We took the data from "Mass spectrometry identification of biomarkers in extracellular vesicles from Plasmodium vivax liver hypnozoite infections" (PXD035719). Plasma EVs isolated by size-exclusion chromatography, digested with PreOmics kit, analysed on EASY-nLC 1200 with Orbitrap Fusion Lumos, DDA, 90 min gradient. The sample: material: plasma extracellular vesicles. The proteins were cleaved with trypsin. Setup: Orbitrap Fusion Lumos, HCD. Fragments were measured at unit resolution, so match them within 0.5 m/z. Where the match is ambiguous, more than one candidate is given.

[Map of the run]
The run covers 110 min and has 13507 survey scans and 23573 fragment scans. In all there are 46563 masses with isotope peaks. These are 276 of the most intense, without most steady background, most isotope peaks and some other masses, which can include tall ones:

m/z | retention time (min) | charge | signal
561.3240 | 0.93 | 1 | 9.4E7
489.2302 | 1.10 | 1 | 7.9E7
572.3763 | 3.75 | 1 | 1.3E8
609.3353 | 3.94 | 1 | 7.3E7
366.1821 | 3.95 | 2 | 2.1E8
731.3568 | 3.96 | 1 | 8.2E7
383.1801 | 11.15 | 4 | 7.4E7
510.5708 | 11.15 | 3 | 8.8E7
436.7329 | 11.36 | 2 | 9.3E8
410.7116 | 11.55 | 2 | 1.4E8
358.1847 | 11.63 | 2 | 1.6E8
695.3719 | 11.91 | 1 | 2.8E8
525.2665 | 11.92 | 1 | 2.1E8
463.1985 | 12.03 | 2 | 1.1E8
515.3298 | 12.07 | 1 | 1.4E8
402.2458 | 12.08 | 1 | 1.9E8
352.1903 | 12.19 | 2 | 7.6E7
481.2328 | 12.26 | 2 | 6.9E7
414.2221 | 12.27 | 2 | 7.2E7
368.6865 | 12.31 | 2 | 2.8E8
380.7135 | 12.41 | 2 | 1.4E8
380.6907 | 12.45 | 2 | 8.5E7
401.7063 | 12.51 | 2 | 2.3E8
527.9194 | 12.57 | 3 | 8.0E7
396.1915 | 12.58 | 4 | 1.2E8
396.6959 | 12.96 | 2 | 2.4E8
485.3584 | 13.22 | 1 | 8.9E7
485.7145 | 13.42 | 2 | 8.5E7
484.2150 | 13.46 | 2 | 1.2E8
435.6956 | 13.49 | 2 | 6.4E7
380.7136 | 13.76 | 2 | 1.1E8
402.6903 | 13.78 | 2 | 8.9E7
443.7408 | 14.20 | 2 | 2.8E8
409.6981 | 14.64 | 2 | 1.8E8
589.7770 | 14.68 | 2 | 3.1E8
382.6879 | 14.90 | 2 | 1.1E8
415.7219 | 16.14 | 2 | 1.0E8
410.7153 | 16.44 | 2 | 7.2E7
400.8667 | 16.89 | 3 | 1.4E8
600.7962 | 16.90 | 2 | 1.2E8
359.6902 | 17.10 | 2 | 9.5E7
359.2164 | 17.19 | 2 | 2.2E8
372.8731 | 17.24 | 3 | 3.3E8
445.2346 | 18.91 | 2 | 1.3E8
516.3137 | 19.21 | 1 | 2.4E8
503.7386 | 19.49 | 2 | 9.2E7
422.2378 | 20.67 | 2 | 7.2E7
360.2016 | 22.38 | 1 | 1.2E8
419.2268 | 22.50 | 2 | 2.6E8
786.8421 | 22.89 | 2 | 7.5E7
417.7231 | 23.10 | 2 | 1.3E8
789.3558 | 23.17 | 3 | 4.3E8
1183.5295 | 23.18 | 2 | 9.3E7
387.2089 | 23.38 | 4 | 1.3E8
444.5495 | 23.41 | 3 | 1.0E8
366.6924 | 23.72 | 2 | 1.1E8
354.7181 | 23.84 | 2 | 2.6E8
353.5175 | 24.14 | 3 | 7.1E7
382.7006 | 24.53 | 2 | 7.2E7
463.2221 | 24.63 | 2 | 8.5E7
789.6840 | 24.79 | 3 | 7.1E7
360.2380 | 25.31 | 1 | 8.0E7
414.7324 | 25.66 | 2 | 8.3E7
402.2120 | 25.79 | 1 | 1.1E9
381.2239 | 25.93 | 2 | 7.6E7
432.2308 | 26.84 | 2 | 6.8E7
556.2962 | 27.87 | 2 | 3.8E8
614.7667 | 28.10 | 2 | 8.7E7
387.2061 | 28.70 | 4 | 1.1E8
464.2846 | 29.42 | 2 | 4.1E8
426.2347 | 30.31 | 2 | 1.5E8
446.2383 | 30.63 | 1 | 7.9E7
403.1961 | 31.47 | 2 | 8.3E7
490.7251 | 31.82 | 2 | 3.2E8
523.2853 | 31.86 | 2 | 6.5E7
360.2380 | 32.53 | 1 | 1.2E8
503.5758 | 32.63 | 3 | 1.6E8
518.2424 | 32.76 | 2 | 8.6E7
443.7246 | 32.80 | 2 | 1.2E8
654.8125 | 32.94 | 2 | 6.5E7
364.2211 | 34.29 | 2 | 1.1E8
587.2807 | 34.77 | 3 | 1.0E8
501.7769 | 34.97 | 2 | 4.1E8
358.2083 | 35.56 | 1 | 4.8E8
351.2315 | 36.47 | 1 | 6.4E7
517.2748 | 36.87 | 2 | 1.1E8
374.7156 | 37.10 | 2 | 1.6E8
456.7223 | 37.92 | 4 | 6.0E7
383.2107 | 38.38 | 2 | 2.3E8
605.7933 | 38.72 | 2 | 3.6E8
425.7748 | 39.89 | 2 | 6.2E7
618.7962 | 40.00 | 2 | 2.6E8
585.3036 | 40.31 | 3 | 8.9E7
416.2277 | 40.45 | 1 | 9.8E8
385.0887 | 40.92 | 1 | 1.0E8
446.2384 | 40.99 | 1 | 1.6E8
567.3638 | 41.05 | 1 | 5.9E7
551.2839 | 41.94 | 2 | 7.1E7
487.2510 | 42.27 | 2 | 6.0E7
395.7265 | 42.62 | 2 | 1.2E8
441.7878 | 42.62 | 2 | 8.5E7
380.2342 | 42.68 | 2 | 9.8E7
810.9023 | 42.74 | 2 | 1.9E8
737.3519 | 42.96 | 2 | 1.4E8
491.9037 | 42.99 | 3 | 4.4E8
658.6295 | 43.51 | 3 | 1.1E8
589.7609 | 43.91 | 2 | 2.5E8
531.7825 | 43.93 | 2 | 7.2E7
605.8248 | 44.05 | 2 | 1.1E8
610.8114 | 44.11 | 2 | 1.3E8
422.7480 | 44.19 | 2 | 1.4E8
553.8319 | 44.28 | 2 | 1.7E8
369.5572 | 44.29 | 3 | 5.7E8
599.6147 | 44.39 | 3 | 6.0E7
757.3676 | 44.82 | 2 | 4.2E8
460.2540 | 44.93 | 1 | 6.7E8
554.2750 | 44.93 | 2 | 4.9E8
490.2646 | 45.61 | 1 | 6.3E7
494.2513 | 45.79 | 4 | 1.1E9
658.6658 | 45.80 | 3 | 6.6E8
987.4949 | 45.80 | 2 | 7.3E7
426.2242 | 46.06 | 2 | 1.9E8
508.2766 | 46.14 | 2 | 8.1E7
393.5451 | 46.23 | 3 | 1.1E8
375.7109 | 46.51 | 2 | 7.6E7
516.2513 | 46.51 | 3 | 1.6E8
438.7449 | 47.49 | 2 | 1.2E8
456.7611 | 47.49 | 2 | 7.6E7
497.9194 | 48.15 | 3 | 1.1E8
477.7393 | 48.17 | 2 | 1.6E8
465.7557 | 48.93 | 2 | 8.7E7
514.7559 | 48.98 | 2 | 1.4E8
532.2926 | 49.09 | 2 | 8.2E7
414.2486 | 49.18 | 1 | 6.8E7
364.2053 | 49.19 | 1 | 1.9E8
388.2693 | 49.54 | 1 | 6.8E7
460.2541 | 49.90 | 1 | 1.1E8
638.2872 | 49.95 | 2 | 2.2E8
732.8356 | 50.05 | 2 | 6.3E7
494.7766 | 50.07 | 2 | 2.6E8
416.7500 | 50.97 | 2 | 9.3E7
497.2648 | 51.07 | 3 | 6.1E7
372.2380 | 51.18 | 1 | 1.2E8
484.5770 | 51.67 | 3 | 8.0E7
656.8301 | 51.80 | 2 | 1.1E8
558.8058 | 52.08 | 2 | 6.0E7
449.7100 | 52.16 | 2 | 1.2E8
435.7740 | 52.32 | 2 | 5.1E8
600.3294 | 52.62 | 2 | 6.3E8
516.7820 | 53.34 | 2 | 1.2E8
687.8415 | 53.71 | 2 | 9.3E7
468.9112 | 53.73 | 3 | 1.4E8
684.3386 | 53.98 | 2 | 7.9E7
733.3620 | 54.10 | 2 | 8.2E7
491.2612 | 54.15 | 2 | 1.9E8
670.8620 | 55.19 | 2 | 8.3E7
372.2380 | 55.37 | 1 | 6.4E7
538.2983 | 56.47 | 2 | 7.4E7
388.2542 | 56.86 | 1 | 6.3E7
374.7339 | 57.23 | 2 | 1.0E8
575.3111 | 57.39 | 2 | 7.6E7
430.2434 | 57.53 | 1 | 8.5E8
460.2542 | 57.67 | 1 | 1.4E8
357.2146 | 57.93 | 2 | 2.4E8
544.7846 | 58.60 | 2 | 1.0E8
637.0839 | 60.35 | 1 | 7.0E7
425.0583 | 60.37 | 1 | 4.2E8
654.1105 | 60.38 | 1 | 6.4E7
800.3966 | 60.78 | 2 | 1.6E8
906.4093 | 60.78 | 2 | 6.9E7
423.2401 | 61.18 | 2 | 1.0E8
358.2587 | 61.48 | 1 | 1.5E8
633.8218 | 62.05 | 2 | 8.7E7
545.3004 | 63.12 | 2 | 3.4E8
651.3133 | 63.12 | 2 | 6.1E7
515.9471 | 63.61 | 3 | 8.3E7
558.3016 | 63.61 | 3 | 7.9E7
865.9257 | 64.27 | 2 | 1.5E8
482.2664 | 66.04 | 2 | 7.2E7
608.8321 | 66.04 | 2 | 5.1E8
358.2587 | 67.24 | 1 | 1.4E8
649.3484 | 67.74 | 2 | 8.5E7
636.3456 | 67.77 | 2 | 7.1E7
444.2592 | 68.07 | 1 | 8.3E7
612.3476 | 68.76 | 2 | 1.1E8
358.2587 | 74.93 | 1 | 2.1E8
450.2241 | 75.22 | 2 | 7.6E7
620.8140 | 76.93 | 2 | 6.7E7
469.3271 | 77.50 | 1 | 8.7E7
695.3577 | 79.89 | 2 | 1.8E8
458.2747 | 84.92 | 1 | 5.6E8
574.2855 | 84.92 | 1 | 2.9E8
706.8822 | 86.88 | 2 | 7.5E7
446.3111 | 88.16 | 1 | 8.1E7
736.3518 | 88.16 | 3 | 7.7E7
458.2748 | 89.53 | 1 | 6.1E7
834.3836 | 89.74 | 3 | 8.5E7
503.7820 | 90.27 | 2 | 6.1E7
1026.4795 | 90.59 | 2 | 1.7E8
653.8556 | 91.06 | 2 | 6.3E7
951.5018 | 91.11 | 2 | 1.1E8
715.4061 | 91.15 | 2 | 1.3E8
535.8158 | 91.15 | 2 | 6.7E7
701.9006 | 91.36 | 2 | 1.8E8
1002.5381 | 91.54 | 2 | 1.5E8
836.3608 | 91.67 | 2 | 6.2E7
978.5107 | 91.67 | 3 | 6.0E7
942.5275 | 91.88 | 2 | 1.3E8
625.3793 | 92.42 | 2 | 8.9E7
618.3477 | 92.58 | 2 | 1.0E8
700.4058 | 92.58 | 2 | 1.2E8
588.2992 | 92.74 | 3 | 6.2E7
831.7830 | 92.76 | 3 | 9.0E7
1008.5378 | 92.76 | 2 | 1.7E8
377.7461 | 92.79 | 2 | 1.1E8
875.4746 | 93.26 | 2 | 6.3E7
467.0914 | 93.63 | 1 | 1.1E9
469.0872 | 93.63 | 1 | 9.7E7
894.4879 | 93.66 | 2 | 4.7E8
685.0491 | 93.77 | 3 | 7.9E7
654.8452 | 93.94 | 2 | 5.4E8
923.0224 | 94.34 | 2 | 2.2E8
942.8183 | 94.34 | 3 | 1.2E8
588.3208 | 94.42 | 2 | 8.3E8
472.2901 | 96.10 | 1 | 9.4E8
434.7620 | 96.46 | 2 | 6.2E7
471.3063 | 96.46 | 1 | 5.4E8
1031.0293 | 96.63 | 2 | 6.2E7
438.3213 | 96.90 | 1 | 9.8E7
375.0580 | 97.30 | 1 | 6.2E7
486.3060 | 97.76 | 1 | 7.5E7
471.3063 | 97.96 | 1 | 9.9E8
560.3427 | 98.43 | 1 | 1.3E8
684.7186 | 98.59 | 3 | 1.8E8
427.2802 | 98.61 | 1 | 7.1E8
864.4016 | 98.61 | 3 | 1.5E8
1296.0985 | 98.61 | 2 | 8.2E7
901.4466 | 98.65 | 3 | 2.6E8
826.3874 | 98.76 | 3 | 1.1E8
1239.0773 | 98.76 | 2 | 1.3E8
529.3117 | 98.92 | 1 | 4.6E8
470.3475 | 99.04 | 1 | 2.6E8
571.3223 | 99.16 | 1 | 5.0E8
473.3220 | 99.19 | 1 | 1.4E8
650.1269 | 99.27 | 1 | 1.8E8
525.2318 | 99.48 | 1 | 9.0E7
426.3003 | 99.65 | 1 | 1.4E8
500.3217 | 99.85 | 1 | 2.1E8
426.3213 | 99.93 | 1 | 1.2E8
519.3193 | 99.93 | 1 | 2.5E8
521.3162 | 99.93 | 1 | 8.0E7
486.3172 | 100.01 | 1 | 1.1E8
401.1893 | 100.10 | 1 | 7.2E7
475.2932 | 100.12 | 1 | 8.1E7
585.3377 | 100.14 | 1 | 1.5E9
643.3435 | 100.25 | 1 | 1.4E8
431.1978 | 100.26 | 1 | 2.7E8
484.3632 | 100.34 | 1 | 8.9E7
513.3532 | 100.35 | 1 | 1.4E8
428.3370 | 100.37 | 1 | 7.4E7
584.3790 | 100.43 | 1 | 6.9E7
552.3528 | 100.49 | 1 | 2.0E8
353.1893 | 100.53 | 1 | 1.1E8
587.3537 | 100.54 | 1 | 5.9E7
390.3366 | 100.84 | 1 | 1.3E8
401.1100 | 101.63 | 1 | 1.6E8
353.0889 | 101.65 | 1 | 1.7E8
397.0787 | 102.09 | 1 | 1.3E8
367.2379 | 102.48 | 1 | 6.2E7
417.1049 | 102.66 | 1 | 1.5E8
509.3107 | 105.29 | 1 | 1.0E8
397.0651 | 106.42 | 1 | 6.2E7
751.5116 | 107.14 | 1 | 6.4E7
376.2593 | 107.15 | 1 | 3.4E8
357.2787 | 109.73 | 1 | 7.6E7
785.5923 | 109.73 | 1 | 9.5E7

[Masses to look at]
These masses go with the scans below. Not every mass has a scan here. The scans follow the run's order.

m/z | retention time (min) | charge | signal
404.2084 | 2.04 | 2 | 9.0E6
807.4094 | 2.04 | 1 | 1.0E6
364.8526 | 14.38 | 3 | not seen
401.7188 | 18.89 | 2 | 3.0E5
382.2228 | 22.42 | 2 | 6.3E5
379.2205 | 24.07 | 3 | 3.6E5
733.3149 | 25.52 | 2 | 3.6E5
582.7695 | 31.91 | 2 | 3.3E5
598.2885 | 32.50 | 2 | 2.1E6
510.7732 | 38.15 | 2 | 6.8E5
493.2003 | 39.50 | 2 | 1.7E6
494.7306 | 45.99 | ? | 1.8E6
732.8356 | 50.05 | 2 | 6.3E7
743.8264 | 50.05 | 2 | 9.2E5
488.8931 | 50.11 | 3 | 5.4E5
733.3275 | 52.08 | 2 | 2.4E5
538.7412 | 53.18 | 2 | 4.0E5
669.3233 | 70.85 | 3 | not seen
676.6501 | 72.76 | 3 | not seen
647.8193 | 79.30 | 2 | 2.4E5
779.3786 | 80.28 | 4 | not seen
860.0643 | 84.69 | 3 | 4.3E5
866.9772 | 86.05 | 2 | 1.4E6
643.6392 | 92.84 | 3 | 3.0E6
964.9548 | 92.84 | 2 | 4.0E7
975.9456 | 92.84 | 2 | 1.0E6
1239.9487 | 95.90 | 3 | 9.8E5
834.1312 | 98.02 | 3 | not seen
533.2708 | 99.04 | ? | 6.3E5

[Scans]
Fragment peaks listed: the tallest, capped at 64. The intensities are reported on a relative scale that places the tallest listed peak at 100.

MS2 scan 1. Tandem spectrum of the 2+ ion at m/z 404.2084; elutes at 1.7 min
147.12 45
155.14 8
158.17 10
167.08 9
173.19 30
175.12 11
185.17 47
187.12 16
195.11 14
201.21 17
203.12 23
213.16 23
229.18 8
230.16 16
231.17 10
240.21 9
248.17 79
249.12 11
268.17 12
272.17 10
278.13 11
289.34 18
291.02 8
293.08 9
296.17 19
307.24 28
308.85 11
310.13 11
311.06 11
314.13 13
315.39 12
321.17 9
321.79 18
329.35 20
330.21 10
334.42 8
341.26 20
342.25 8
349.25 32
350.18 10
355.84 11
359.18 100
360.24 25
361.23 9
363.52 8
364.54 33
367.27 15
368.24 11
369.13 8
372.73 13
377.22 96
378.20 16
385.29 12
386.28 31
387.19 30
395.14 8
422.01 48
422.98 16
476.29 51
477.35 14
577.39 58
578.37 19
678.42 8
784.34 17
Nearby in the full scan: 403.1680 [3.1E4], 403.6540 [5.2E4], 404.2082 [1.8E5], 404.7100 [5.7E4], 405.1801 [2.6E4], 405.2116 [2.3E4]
Peak assignments: y1+ = 147.12, y2+ = 248.17, y3+ = 377.22, y4+ = 476.29, y5+ = 577.39, y5++ = 289.34, y6+ = 678.42, y3-H2O+ = 359.18, b2-H2O+ = 213.16, b3-H2O+ = 314.13, a2+ = 203.12, p-H2O++ = 395.14, y3+ 13C = 378.20, y4+ 13C = 477.35, y5+ 13C = 578.37
Putative peptide: ETTVETK
Assignment confidence: 99%
Alternatives: none close

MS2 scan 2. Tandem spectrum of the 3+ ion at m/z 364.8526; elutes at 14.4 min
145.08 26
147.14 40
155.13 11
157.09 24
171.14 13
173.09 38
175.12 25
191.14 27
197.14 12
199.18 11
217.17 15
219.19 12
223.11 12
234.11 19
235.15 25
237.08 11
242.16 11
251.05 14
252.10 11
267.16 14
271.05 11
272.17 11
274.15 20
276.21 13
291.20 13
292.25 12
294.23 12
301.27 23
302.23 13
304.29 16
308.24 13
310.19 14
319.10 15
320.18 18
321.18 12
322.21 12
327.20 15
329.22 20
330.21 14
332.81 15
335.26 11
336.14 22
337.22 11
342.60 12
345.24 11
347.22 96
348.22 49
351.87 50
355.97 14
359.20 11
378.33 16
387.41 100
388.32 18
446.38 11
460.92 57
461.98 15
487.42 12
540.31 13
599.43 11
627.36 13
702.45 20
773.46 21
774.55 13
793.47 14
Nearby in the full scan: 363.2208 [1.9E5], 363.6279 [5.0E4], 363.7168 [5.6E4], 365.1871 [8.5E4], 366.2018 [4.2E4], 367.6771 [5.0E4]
Peak assignments: y1+ = 147.14, y2+ = 234.11, y3+ = 291.20, y5++ = 223.11, y6++ = 301.27, y7+ = 702.45, y7++ = 351.87, y8+ = 773.46, y8++ = 387.41, y9++ = 460.92, b2+ = 173.09, b3+ = 320.18, y2-NH3+ = 217.17, y3-NH3+ = 274.15, a2+ = 145.08, y8+ 13C = 774.55
Putative peptide: GDFATRGPGSK
Assignment confidence: 99%
Alternatives: none close

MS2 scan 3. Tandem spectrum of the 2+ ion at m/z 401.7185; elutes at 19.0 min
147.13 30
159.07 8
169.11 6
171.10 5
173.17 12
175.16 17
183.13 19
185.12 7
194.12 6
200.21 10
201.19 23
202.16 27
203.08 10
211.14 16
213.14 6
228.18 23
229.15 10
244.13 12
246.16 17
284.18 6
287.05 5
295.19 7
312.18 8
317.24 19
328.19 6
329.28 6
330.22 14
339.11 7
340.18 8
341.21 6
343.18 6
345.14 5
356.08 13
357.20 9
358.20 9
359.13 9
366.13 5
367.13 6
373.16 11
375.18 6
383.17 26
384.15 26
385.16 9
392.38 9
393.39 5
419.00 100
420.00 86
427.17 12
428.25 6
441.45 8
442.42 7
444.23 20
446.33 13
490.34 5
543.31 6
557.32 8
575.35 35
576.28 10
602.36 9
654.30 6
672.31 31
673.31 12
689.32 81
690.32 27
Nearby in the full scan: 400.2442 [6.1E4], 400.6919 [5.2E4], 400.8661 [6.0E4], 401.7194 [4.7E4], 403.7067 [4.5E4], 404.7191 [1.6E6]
Peak assignments: y1+ = 147.13, y2+ = 246.16, y3+ = 317.24, y4+ = 446.33, y5+ = 575.35, y6+ = 689.32, b2+ = 228.18, b3+ = 357.20, y6-NH3+ = 672.31, b2-NH3+ = 211.14, b3-H2O+ = 339.11, b3-NH3+ = 340.18, a2+ = 200.21, a3+ = 329.28, y5+ 13C = 576.28, y6-NH3+ 13C = 673.31, y6+ 13C = 690.32
Putative peptide: LNEEAVK
Assignment confidence: 99%
Alternatives: none close

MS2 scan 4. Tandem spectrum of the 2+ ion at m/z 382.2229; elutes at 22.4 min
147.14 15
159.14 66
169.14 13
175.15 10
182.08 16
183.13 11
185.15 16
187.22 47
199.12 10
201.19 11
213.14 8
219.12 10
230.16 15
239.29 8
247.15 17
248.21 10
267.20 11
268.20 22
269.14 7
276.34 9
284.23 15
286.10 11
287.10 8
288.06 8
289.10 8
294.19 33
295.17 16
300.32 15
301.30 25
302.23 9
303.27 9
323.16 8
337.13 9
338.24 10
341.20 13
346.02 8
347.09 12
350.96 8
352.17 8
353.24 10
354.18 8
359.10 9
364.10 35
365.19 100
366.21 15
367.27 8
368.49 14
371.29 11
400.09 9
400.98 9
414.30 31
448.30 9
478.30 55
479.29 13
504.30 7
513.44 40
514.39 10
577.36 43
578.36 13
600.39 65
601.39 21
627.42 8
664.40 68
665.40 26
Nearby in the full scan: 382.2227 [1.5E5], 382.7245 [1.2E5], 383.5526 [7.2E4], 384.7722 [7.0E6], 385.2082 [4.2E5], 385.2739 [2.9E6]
Peak assignments: y1+ = 147.14, y2+ = 294.19, y3+ = 365.19, y4+ = 478.30, y5+ = 577.36, y6+ = 664.40, b2+ = 187.22, b3+ = 286.10, b2-H2O+ = 169.14, b3-H2O+ = 268.20, a2+ = 159.14, y3+ 13C = 366.21, y4+ 13C = 479.29, y5+ 13C = 578.36, y6+ 13C = 665.40
Putative peptide: VSVIAM[Oxidation]K
Assignment confidence: 99%
Alternatives: none close

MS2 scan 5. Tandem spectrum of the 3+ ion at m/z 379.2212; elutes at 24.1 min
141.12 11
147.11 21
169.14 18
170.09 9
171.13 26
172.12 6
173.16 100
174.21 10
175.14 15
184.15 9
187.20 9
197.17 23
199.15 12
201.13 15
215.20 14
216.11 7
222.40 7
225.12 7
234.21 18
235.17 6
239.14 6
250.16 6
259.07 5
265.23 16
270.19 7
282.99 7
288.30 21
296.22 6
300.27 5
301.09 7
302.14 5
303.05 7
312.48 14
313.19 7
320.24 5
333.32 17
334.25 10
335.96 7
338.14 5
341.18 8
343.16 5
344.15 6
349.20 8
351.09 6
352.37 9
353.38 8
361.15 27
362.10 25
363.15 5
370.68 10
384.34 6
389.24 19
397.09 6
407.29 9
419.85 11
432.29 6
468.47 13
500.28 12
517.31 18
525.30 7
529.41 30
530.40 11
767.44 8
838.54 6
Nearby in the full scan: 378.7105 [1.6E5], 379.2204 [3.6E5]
Peak assignments: y1+ = 147.11, y2+ = 234.21, y3+ = 333.32, y4+ = 432.29, y5+ = 529.41, y5++ = 265.23, y7+ = 767.44, y7++ = 384.34, y8+ = 838.54, y8++ = 419.85, y9++ = 468.47, b2+ = 201.13, a2+ = 173.16, a3+ = 270.19, y5+ 13C = 530.40
Putative peptide: SLPATHPVVSK
Assignment confidence: 99%
Alternatives: none close

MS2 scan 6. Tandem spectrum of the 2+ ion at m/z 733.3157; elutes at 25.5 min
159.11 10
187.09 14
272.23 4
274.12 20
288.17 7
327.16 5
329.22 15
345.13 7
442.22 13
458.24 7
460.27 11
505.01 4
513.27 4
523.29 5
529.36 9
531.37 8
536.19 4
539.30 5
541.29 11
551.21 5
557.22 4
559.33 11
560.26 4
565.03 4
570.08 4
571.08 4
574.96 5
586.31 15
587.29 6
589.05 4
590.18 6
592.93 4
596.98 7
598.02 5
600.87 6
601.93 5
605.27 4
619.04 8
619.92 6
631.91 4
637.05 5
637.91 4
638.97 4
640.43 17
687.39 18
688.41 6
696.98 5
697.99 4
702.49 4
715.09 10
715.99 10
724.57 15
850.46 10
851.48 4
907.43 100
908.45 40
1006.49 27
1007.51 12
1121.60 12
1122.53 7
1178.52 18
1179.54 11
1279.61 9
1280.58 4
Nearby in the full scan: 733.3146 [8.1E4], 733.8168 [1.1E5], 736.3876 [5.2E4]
Peak assignments: y2+ = 272.23, y3+ = 329.22, y4+ = 458.24, y5+ = 529.36, y6+ = 586.31, y7+ = 687.39, y8+ = 850.46, y9+ = 907.43, y10+ = 1006.49, y11+ = 1121.60, y12+ = 1178.52, y13+ = 1279.61, y13++ = 640.43, b2+ = 187.09, b3+ = 288.17, b4+ = 345.13, b5+ = 460.27, b6+ = 559.33, b4-H2O+ = 327.16, b5-H2O+ = 442.22, b6-H2O+ = 541.29, a2+ = 159.11, a6+ = 531.37, p-H2O++ = 724.57, b6+ 13C = 560.26, y6+ 13C = 587.29, y7+ 13C = 688.41, y8+ 13C = 851.48, y9+ 13C = 908.45, y10+ 13C = 1007.51, y11+ 13C = 1122.53, y12+ 13C = 1179.54, y13+ 13C = 1280.58
Putative peptide: GETGDVGM[Dioxidation]TGAEGPR
Assignment confidence: 90%
Alternatives: none close

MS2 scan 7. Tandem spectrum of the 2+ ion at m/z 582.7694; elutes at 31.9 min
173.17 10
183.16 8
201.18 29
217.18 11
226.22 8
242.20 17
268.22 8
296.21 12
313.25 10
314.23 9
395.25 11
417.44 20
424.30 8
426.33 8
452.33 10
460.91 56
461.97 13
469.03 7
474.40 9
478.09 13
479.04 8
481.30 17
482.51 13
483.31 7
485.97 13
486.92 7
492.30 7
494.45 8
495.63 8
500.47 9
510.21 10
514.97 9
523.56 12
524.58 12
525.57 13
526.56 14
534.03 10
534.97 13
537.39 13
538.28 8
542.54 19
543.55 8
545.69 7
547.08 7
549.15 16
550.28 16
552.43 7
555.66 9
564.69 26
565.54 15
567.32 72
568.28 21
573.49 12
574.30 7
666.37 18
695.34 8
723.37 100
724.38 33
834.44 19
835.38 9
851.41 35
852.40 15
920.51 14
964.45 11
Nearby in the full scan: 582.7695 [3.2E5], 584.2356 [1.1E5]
Peak assignments: y3+ = 395.25, y4+ = 510.21, y5+ = 567.32, y6+ = 666.37, y7+ = 723.37, y8+ = 851.41, y8++ = 426.33, y9+ = 964.45, b2+ = 201.18, b3+ = 314.23, y4-H2O+ = 492.30, y8-NH3+ = 834.44, b2-H2O+ = 183.16, b3-H2O+ = 296.21, b4-H2O+ = 424.30, b5-H2O+ = 481.30, a2+ = 173.17, y5+ 13C = 568.28, y7+ 13C = 724.38, y8-NH3+ 13C = 835.38, y8+ 13C = 852.40
Putative peptide: EALQGVGDM[Dioxidation]GR
Assignment confidence: 85%
Alternatives: none close

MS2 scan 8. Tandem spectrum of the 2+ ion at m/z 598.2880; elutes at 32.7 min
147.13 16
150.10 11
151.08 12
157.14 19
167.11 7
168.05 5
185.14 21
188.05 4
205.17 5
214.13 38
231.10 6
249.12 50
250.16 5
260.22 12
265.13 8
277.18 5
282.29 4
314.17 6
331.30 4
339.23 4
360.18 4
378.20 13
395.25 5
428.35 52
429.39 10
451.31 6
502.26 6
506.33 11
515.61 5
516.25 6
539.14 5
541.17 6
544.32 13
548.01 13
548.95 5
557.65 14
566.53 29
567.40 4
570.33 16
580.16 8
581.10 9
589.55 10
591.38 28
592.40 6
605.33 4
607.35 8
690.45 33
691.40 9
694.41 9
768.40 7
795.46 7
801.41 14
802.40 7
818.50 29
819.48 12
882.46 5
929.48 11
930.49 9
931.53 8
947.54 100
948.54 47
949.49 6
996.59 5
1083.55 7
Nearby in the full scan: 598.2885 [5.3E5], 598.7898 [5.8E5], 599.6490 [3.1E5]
Peak assignments: y1+ = 147.13, y2+ = 260.22, y3+ = 331.30, y4+ = 428.35, y5+ = 591.38, y6+ = 690.45, y7+ = 818.50, y8+ = 947.54, y9++ = 548.01, b2+ = 249.12, b3+ = 378.20, b4+ = 506.33, b5+ = 605.33, b6+ = 768.40, y3-NH3+ = 314.17, y7-NH3+ = 801.41, y8-H2O+ = 929.48, b2-H2O+ = 231.10, b3-H2O+ = 360.18, p-H2O++ = 589.55, y4+ 13C = 429.39, y5+ 13C = 592.40, y6+ 13C = 691.40, y7-NH3+ 13C = 802.40, y7+ 13C = 819.48, y8+ 13C = 948.54
Putative peptide: TM[Oxidation]EQVM[Dioxidation]PALK
Assignment confidence: 90%
Alternatives: none close

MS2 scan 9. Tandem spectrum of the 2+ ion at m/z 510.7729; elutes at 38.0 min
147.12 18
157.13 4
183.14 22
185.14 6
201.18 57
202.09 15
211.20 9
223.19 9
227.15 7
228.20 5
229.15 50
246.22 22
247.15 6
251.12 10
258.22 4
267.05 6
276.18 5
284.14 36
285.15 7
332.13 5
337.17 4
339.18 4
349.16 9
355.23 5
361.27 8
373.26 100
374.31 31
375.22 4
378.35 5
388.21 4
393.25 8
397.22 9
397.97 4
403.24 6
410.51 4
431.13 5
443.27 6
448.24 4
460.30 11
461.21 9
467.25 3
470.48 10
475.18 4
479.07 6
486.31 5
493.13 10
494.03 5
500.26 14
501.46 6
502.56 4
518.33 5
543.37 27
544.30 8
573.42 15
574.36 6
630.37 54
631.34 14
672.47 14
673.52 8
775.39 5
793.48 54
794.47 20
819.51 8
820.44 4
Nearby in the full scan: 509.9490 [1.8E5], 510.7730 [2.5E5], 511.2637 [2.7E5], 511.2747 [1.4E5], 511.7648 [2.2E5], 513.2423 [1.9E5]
Peak assignments: y1+ = 147.12, y2+ = 246.22, y3+ = 361.27, y4+ = 460.30, y5+ = 573.42, y6+ = 672.47, y7+ = 819.51, y8++ = 467.25, b2+ = 202.09, b3+ = 349.16, b4+ = 448.24, b7+ = 775.39, y2-NH3+ = 229.15, y4-NH3+ = 443.27, b2-NH3+ = 185.14, b3-NH3+ = 332.13, b4-NH3+ = 431.13, b5-H2O+ = 543.37, y5+ 13C = 574.36, y6+ 13C = 673.52, y7+ 13C = 820.44
Putative peptide: SNM[Oxidation]VIVDVK
Assignment confidence: 99%
Alternatives: none close

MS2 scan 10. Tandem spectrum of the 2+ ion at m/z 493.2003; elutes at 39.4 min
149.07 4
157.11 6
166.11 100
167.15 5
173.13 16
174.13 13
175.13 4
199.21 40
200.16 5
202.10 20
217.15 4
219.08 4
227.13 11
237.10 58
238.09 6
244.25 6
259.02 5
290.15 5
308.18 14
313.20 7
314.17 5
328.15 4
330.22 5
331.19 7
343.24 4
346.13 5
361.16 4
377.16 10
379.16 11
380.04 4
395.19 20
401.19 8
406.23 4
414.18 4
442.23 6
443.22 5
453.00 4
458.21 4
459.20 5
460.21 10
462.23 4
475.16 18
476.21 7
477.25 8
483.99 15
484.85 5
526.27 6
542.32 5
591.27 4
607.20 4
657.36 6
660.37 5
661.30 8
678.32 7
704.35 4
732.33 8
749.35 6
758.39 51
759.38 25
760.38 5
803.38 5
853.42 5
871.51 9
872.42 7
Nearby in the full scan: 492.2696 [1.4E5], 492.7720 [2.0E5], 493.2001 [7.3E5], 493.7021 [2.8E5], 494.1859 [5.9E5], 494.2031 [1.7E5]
Peak assignments: y1+ = 166.11, y2+ = 237.10, y3+ = 308.18, y4+ = 379.16, y5+ = 526.27, y8+ = 871.51, b2+ = 202.10, b3+ = 331.19, b4+ = 460.21, b5+ = 607.20, b6+ = 678.32, b7+ = 749.35, y2-H2O+ = 219.08, y3-H2O+ = 290.15, y4-H2O+ = 361.16, y8-H2O+ = 853.42, b3-H2O+ = 313.20, b4-H2O+ = 442.23, b6-H2O+ = 660.37, b6-NH3+ = 661.30, b7-NH3+ = 732.33, b8-NH3+ = 803.38, p-H2O++ = 483.99, y4+ 13C = 380.04
Putative peptide: NSEEFAAAM[Oxidation]
Assignment confidence: 99%
Alternatives: none close

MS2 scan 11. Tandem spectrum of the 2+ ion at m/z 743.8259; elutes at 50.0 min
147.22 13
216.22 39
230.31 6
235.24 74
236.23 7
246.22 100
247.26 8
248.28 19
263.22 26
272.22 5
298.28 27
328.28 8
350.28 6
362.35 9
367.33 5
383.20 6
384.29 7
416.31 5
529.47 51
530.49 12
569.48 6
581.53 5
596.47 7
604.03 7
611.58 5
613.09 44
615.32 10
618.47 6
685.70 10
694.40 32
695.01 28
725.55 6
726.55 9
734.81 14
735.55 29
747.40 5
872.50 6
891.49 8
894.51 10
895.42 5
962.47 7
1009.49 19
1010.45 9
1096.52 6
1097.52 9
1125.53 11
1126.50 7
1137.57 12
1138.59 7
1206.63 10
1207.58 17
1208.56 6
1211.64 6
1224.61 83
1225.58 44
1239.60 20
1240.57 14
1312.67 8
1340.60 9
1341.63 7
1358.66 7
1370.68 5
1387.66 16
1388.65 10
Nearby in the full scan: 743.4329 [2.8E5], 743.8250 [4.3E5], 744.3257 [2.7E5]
Peak assignments: y1+ = 147.22, y2+ = 248.28, y3+ = 362.35, y5+ = 596.47, y6+ = 725.55, y7+ = 872.50, y8+ = 1009.49, y9+ = 1137.57, y9++ = 569.48, y10+ = 1224.61, y10++ = 613.09, y11+ = 1387.66, y11++ = 694.40, b2+ = 263.22, b3+ = 350.28, b5+ = 615.32, b7+ = 891.49, b8+ = 962.47, b9+ = 1125.53, b10+ = 1239.60, b11+ = 1340.60, y2-H2O+ = 230.31, y10-H2O+ = 1206.63, y10-NH3+ = 1207.58, y11-NH3+ = 1370.68, a2+ = 235.24, a9+ = 1097.52, a10+ = 1211.64, a11+ = 1312.67, p-H2O++ = 734.81, y8+ 13C = 1010.45, b9+ 13C = 1126.50, y9+ 13C = 1138.59, y10-NH3+ 13C = 1208.56, y10+ 13C = 1225.58, b10+ 13C = 1240.57, b11+ 13C = 1341.63, y11+ 13C = 1388.65
Putative peptide: VYSQDFEAYNTK, carrying a sodium ion in place of a proton (+21.982 Da) at an undetermined site
Assignment confidence: 90%
Alternatives: none close

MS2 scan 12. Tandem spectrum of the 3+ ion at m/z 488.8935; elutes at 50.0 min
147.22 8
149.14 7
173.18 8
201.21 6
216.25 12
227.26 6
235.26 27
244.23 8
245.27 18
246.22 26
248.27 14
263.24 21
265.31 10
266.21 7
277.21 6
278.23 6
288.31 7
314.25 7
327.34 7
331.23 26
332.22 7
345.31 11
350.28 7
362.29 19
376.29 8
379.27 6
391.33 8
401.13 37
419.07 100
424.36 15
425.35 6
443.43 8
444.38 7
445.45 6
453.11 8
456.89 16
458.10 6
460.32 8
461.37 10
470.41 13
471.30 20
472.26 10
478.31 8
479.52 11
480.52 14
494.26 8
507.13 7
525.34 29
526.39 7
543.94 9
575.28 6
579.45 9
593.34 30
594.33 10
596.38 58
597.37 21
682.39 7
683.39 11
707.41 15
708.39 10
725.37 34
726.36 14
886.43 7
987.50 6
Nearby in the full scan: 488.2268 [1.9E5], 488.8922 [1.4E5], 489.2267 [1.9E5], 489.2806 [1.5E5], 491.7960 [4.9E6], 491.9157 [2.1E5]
Relative to scan 11, this peptide measures about 21.98 Da lighter. Recurring here: scan 11's b2+, b3+, y1+, y2+, y3+, y5+ and y6+. Moved by the same mass, divided by the ion's charge: scan 11's b5+ to 593.34, y8+ to 987.50, y11++ to 683.39.
Peak assignments: y1+ = 147.22, y2+ = 248.27, y3+ = 362.29, y4+ = 525.34, y5+ = 596.38, y6+ = 725.37, y8+ = 987.50, y8++ = 494.26, y11++ = 683.39, b2+ = 263.24, b3+ = 350.28, b4+ = 478.31, b5+ = 593.34, y3-NH3+ = 345.31, y5-NH3+ = 579.45, y6-H2O+ = 707.41, b2-H2O+ = 245.27, b4-H2O+ = 460.32, b4-NH3+ = 461.37, b5-H2O+ = 575.28, a2+ = 235.26, y4+ 13C = 526.39, b5+ 13C = 594.33, y5+ 13C = 597.37, y6+ 13C = 726.36
Putative peptide: VYSQDFEAYNTK
Assignment confidence: 99%
Alternatives: none close

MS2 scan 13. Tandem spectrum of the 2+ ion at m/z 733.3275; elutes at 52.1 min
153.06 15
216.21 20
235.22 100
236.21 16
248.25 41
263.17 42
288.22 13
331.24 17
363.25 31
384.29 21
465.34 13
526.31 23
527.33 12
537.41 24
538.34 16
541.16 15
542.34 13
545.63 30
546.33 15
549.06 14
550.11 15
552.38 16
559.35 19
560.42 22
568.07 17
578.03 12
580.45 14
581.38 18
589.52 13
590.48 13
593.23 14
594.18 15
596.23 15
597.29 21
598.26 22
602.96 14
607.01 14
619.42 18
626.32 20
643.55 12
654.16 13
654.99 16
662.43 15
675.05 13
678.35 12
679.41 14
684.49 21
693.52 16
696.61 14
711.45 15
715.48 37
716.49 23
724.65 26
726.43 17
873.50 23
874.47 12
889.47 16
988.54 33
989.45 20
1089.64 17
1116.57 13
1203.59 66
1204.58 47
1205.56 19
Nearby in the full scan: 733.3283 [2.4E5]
Relative to scan 12, the neutral mass is about 0.98 Da heavier. The peaks in common include scan 12's b2+, b5+ and y2+.
Peak assignments: y2+ = 248.25, y3+ = 363.25, y4+ = 526.31, y5+ = 597.29, y6+ = 726.43, y7+ = 873.50, y8+ = 988.54, y9+ = 1116.57, y10+ = 1203.59, b2+ = 263.17, b5+ = 593.23, a2+ = 235.22, p-H2O++ = 724.65, y7+ 13C = 874.47, y8+ 13C = 989.45, y10+ 13C = 1204.58
Putative peptide: VYSQDFEAYN[Deamidated]TK
Assignment confidence: 99%
Alternatives: none close

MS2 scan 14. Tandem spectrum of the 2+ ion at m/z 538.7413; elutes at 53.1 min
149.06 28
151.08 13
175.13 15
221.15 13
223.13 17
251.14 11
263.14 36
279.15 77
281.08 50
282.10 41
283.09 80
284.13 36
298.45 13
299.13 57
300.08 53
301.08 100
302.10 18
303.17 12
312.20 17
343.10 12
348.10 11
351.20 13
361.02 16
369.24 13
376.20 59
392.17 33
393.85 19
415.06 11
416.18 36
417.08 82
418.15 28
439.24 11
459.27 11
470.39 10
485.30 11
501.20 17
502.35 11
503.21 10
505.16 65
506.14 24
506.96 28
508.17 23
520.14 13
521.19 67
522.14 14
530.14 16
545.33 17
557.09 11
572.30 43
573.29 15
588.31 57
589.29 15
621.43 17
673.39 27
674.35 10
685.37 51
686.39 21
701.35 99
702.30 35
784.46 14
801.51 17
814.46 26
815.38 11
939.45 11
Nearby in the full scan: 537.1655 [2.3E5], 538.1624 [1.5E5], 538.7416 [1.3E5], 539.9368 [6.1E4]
Peak assignments: y1+ = 175.13, y3+ = 501.20, y4+ = 588.31, y5+ = 701.35, y5++ = 351.20, y6+ = 814.46, b2+ = 263.14, b3+ = 376.20, y4+ 13C = 589.29, y5+ 13C = 702.30, y6+ 13C = 815.38
Putative peptide: M[Oxidation]DILSYM[Dioxidation]R
Assignment confidence: 40%
Alternatives: none close

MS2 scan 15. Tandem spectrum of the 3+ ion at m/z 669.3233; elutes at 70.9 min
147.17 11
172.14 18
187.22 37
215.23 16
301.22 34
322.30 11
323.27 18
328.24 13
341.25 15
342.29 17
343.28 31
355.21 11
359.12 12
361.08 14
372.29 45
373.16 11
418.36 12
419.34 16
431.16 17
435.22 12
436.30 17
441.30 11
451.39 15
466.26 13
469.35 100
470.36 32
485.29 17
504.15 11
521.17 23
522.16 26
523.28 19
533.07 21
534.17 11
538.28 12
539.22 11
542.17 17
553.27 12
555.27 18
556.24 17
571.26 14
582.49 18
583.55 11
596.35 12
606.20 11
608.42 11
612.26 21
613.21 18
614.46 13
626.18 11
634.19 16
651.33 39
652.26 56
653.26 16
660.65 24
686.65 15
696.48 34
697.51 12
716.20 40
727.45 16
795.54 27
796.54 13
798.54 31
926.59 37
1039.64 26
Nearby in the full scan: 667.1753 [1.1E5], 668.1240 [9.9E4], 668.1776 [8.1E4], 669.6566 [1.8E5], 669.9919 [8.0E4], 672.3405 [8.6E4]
Peak assignments: y1+ = 147.17, y4+ = 372.29, y5+ = 469.35, y6+ = 582.49, y7+ = 696.48, y8+ = 795.54, b2+ = 215.23, y4-NH3+ = 355.21, a2+ = 187.22, b5+ or b10++ = 606.20, y4+ 13C = 373.16, y5+ 13C = 470.36, y7+ 13C = 697.51, y8+ 13C = 796.54
Putative peptide: TLDM[Oxidation]ENFNTEVNIPPGAK
Assignment confidence: 90%
Alternatives: none close

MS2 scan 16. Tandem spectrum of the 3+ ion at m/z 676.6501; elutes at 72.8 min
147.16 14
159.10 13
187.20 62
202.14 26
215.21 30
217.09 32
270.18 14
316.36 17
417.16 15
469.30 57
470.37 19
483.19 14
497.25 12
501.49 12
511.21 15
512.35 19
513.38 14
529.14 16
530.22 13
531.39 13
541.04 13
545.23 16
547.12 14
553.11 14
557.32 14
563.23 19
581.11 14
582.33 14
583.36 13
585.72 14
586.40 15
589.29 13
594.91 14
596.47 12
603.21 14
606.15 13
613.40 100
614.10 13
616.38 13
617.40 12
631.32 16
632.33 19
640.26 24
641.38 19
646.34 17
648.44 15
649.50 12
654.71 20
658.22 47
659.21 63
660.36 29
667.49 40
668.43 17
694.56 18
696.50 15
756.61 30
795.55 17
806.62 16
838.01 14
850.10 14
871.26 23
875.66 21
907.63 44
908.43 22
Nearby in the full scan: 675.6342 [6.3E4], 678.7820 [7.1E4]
Peak assignments: nothing assigned
Putative peptide: none found

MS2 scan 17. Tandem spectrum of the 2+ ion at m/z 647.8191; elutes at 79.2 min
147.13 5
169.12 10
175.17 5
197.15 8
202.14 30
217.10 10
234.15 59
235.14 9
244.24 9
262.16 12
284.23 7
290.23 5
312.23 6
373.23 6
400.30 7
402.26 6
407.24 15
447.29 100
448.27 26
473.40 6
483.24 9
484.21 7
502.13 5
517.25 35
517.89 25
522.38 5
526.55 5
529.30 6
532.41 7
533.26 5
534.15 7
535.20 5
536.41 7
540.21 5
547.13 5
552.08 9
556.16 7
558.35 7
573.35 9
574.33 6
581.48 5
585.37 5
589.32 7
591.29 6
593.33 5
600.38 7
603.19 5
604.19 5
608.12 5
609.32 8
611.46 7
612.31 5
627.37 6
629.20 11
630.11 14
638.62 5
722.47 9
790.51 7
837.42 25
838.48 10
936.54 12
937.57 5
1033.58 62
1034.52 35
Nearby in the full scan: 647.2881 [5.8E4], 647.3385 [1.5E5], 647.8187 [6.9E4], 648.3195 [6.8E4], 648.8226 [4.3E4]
Peak assignments: y1+ = 147.13, y2+ = 244.24, y3+ = 407.24, y4+ = 522.38, y5+ = 609.32, y6+ = 722.47, y7+ = 837.42, y8+ = 936.54, y9+ = 1033.58, y9++ = 517.25, b2+ = 262.16, b5+ = 573.35, y5-H2O+ = 591.29, a2+ = 234.15, y7+ 13C = 838.48, y8+ 13C = 937.57, y9+ 13C = 1034.52
Putative peptide: NFPVDLSDYPK
Assignment confidence: 99%
Alternatives: none close

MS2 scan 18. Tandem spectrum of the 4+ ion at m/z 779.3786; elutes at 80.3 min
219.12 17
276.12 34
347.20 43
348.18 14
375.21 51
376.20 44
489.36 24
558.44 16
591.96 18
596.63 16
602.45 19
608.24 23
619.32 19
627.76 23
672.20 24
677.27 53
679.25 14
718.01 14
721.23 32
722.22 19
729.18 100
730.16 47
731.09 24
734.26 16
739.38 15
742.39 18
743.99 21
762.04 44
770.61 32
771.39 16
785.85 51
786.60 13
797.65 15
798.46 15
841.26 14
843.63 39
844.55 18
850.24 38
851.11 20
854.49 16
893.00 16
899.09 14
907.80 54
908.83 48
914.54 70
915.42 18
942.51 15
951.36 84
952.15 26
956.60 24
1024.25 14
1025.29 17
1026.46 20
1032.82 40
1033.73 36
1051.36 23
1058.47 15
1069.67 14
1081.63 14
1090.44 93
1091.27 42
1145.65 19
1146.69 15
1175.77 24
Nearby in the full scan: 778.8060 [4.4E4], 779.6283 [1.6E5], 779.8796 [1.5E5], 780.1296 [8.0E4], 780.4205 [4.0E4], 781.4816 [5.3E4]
Peak assignments: y9++ = 558.44, y12++ = 729.18, y13++ = 785.85, y14++ = 850.24, y15++ = 907.80, y17++ = 1032.82, y18++ = 1090.44, y23+++ = 914.54, b2+ = 219.12, b3+ = 276.12, b4+ = 375.21, b10+ = 1051.36, y16++ or b17++ = 951.36
Putative peptide: AM[Oxidation]GVPM[Dioxidation]MGLDYSDEINQVVEVRETVRK
Assignment confidence: 60%
Alternatives: AMGVPM[Dioxidation]M[Oxidation]GLDYSDEINQVVEVRETVRK - 15%; AM[Dioxidation]GVPMM[Oxidation]GLDYSDEINQVVEVRETVRK - 15%

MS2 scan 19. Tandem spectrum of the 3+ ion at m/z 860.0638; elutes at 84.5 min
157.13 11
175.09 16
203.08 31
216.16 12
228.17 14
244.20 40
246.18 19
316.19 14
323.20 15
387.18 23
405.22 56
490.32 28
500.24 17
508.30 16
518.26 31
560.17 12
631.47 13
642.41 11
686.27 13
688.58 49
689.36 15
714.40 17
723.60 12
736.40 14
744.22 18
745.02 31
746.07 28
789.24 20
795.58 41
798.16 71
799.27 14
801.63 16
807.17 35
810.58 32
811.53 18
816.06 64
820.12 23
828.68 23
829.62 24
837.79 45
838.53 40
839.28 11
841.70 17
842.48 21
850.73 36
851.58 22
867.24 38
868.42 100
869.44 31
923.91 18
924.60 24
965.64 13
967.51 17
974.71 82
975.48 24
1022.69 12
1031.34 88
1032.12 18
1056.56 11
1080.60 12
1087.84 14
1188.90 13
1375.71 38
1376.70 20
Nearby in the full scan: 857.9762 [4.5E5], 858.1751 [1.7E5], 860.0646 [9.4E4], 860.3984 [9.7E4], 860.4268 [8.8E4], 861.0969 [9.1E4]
Peak assignments: y6+ = 642.41, y8+ = 868.42, y9+ = 967.51, y13+ = 1375.71, y13++ = 688.58, y15++ = 810.58, y16++ = 867.24, y17++ = 923.91, y18++ = 974.71, y19++ = 1031.34, y20++ = 1087.84, y22++ = 1188.90, b2+ = 203.08, b4+ = 405.22, b5+ = 518.26, b6++ = 316.19, y2-H2O+ = 216.16, y15-H2O++ = 801.63, y18-H2O++ = 965.64, b4-H2O+ = 387.18, b5-H2O+ = 500.24, b7-H2O+ = 714.40, a2+ = 175.09, y8+ 13C = 869.44, y13+ 13C = 1376.70
Putative peptide: SDSDILTNIEDPSSHVPEFSSSSK
Assignment confidence: 99%
Alternatives: none close

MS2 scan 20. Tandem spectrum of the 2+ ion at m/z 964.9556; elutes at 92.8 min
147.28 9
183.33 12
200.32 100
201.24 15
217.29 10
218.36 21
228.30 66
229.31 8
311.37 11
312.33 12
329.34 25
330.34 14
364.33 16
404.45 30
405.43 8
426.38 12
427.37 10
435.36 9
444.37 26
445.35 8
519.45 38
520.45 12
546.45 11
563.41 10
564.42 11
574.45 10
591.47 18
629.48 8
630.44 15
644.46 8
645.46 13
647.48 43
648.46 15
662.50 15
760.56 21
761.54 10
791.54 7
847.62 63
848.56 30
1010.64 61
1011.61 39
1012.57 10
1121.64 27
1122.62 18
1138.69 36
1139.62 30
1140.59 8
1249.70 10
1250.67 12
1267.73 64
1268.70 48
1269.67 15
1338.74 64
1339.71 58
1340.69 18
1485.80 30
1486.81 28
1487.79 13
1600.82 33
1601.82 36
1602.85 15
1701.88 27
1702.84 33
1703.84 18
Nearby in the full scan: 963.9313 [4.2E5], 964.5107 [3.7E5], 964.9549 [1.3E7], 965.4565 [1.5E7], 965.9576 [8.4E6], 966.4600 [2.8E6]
Peak assignments: y1+ = 147.28, y2+ = 218.36, y3+ = 404.45, y4+ = 519.45, y5+ = 647.48, y6+ = 760.56, y7+ = 847.62, y8+ = 1010.64, y9+ = 1138.69, y10+ = 1267.73, y11+ = 1338.74, y12+ = 1485.80, y13+ = 1600.82, y14+ = 1701.88, b2+ = 228.30, b3+ = 329.34, b4+ = 444.37, b5+ = 591.47, b6+ = 662.50, b7+ = 791.54, y5-H2O+ = 629.48, y5-NH3+ = 630.44, y9-NH3+ = 1121.64, y10-H2O+ = 1249.70, y10-NH3+ = 1250.67, b3-H2O+ = 311.37, b3-NH3+ = 312.33, b4-H2O+ = 426.38, b5-NH3+ = 574.45, b6-H2O+ = 644.46, b6-NH3+ = 645.46, a2+ = 200.32, a5+ = 563.41, y3+ 13C = 405.43, b4+ 13C = 445.35, y4+ 13C = 520.45, y5+ 13C = 648.46, y6+ 13C = 761.54, y7+ 13C = 848.56, y8+ 13C = 1011.61, y9-NH3+ 13C = 1122.62, y9+ 13C = 1139.62, y10+ 13C = 1268.70, y11+ 13C = 1339.71, y12+ 13C = 1486.81, y13+ 13C = 1601.82, y14+ 13C = 1702.84
Putative peptide: NLTDFAEQYSIQDWAK
Assignment confidence: 99%
Alternatives: none close

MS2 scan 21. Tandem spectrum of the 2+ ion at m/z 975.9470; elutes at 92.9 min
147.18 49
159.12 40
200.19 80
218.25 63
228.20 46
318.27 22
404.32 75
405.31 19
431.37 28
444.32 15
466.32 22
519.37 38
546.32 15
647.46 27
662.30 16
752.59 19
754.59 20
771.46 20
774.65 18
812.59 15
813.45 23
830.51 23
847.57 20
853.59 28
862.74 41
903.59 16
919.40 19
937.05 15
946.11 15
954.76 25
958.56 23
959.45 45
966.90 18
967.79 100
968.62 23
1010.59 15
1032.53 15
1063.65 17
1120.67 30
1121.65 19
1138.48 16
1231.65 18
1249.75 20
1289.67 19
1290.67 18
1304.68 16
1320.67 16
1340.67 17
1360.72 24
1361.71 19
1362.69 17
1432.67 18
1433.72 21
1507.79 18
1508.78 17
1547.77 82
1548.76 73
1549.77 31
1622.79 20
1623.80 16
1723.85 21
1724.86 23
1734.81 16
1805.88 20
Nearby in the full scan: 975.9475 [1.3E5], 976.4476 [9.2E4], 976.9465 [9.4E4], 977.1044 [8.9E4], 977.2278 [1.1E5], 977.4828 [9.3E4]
Relative to scan 20, the neutral mass is about 21.98 Da heavier. The peaks in common include that scan's b6+, y1+, y2+, y3+, y4+, y5+, y7+ and y8+. Shifted by that mass: that scan's b7+ to 813.45, y10+ to 1289.67, y11+ to 1360.72, y12+ to 1507.79, y13+ to 1622.79.
Peak assignments: y1+ = 147.18, y2+ = 218.25, y3+ = 404.32, y4+ = 519.37, y5+ = 647.46, y7+ = 847.57, y8+ = 1010.59, y10+ = 1289.67, y11+ = 1360.72, y12+ = 1507.79, y12++ = 754.59, y13+ = 1622.79, y14+ = 1723.85, y14++ = 862.74, b2+ = 228.20, b4+ = 444.32, b6+ = 662.30, b7+ = 813.45, b11+ = 1304.68, b12+ = 1432.67, b13+ = 1547.77, y7-NH3+ = 830.51, y9-H2O+ = 1120.67, y14-H2O++ = 853.59, a2+ = 200.19, p-H2O++ = 966.90, Imm-W = 159.12, y3+ 13C = 405.31, y10+ 13C = 1290.67, y11+ 13C = 1361.71, y12+ 13C = 1508.78, b13+ 13C = 1548.76, y13+ 13C = 1623.80, y14+ 13C = 1724.86
Putative peptide: NLTDFAEQYSIQDWAK + a sodium ion in place of a proton (+21.982 Da) (site open)
Assignment confidence: 90%
Alternatives: none close

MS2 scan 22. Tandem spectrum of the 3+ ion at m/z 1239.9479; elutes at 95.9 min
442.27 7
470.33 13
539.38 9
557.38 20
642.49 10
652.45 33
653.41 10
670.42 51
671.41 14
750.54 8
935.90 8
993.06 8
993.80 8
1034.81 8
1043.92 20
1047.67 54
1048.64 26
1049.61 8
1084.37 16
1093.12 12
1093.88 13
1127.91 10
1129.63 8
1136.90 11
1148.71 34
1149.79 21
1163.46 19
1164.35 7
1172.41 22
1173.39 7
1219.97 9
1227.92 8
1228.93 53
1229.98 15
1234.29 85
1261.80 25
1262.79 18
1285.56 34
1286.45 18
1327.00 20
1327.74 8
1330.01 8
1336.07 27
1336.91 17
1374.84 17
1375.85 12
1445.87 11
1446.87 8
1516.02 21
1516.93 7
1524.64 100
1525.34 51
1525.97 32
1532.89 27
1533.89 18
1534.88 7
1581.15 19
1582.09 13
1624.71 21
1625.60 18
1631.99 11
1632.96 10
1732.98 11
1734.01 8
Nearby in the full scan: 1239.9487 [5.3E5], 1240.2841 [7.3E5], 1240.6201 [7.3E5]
Peak assignments: y6+ = 750.54, y9+ = 1047.67, y10+ = 1148.71, y11+ = 1261.80, y12+ = 1374.84, y13+ = 1445.87, y14+ = 1532.89, y15+ = 1631.99, y16+ = 1732.98, y17++ = 935.90, y25++ = 1330.01, y28++ = 1524.64, y29++ = 1581.15, y30++ = 1624.71, b5+ = 470.33, b6+ = 557.38, b7+ = 670.42, b15+ = 1534.88, b19++ = 993.06, b20++ = 1043.92, b21++ = 1093.12, b22++ = 1136.90, b23++ = 1172.41, b24++ = 1228.93, b25++ = 1285.56, b26++ = 1336.07, b6-H2O+ = 539.38, b7-H2O+ = 652.45, b20-H2O++ = 1034.81, b21-H2O++ = 1084.37, b22-H2O++ = 1127.91, b24-H2O++ = 1219.97, b26-H2O++ = 1327.00, a5+ = 442.27, a7+ = 642.49, b7-H2O+ 13C = 653.41, b7+ 13C = 671.41, y9+ 13C = 1048.64, y10+ 13C = 1149.79, y11+ 13C = 1262.79, y12+ 13C = 1375.85, y13+ 13C = 1446.87, y14+ 13C = 1533.89, y15+ 13C = 1632.96, y16+ 13C = 1734.01
Putative peptide: GSTSHSLPYESSISTALEHTVSALLTPAEQTSTWK isolated at M+1
Assignment confidence: 90%
Alternatives: none close

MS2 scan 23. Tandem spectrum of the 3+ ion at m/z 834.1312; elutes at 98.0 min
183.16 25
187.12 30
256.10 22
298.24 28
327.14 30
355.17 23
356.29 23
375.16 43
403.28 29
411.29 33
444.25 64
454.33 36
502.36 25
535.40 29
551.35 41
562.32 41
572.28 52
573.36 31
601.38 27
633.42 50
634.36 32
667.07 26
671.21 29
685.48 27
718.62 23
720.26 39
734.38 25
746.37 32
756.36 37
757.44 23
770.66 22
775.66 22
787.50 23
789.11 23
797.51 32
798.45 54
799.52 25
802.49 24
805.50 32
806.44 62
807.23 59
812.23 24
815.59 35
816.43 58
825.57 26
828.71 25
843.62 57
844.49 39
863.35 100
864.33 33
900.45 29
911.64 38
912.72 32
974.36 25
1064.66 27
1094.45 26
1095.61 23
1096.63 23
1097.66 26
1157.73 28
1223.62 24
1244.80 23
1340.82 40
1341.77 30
Peak assignments: y4+ = 444.25, y5+ = 572.28, y6+ = 685.48, y7+ = 798.45, y8+ = 911.64, y10+ = 1097.66, y12+ = 1340.82, y12++ = 671.21, y13++ = 720.26, y14++ = 756.36, y15++ = 806.44, y16++ = 863.35, b12+ = 1157.73, b6-H2O+ = 535.40, y7+ 13C = 799.52, y12+ 13C = 1341.77
Putative peptide: AAPLSLC[+45.9877]ALTAVDQSVLLLKPEAK isolated at M+3
Assignment confidence: 90%
Alternatives: none close

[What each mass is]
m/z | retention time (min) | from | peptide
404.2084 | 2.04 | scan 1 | ETTVETK
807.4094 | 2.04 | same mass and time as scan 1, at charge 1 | ETTVETK
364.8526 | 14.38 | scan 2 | GDFATRGPGSK
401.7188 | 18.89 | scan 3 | LNEEAVK
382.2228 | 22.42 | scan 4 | VSVIAM[Oxidation]K
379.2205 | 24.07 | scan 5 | SLPATHPVVSK
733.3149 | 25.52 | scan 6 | GETGDVGM[Dioxidation]TGAEGPR
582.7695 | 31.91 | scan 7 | EALQGVGDM[Dioxidation]GR
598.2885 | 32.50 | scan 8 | TM[Oxidation]EQVM[Dioxidation]PALK
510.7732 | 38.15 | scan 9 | SNM[Oxidation]VIVDVK
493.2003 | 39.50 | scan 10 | NSEEFAAAM[Oxidation]
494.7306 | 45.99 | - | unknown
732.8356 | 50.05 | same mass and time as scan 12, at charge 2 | VYSQDFEAYNTK
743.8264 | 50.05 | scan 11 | VYSQDFEAYNTK + a sodium ion in place of a proton (+21.982 Da) (site open)
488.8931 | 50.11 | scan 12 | VYSQDFEAYNTK
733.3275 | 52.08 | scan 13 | VYSQDFEAYN[Deamidated]TK
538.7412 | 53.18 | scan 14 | M[Oxidation]DILSYM[Dioxidation]R (only a guess)
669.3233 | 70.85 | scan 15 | TLDM[Oxidation]ENFNTEVNIPPGAK
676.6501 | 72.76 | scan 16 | unknown
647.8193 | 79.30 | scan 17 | NFPVDLSDYPK
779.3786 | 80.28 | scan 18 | AM[Oxidation]GVPM[Dioxidation]MGLDYSDEINQVVEVRETVRK (site uncertain)
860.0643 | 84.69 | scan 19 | SDSDILTNIEDPSSHVPEFSSSSK
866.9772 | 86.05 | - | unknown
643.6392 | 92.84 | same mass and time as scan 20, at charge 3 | NLTDFAEQYSIQDWAK
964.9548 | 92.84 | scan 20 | NLTDFAEQYSIQDWAK
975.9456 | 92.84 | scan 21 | NLTDFAEQYSIQDWAK with a sodium ion in place of a proton (+21.982 Da) (unlocalised)
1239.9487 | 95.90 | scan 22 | GSTSHSLPYESSISTALEHTVSALLTPAEQTSTWK isolated at M+1
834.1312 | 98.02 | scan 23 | AAPLSLC[+45.9877]ALTAVDQSVLLLKPEAK isolated at M+3
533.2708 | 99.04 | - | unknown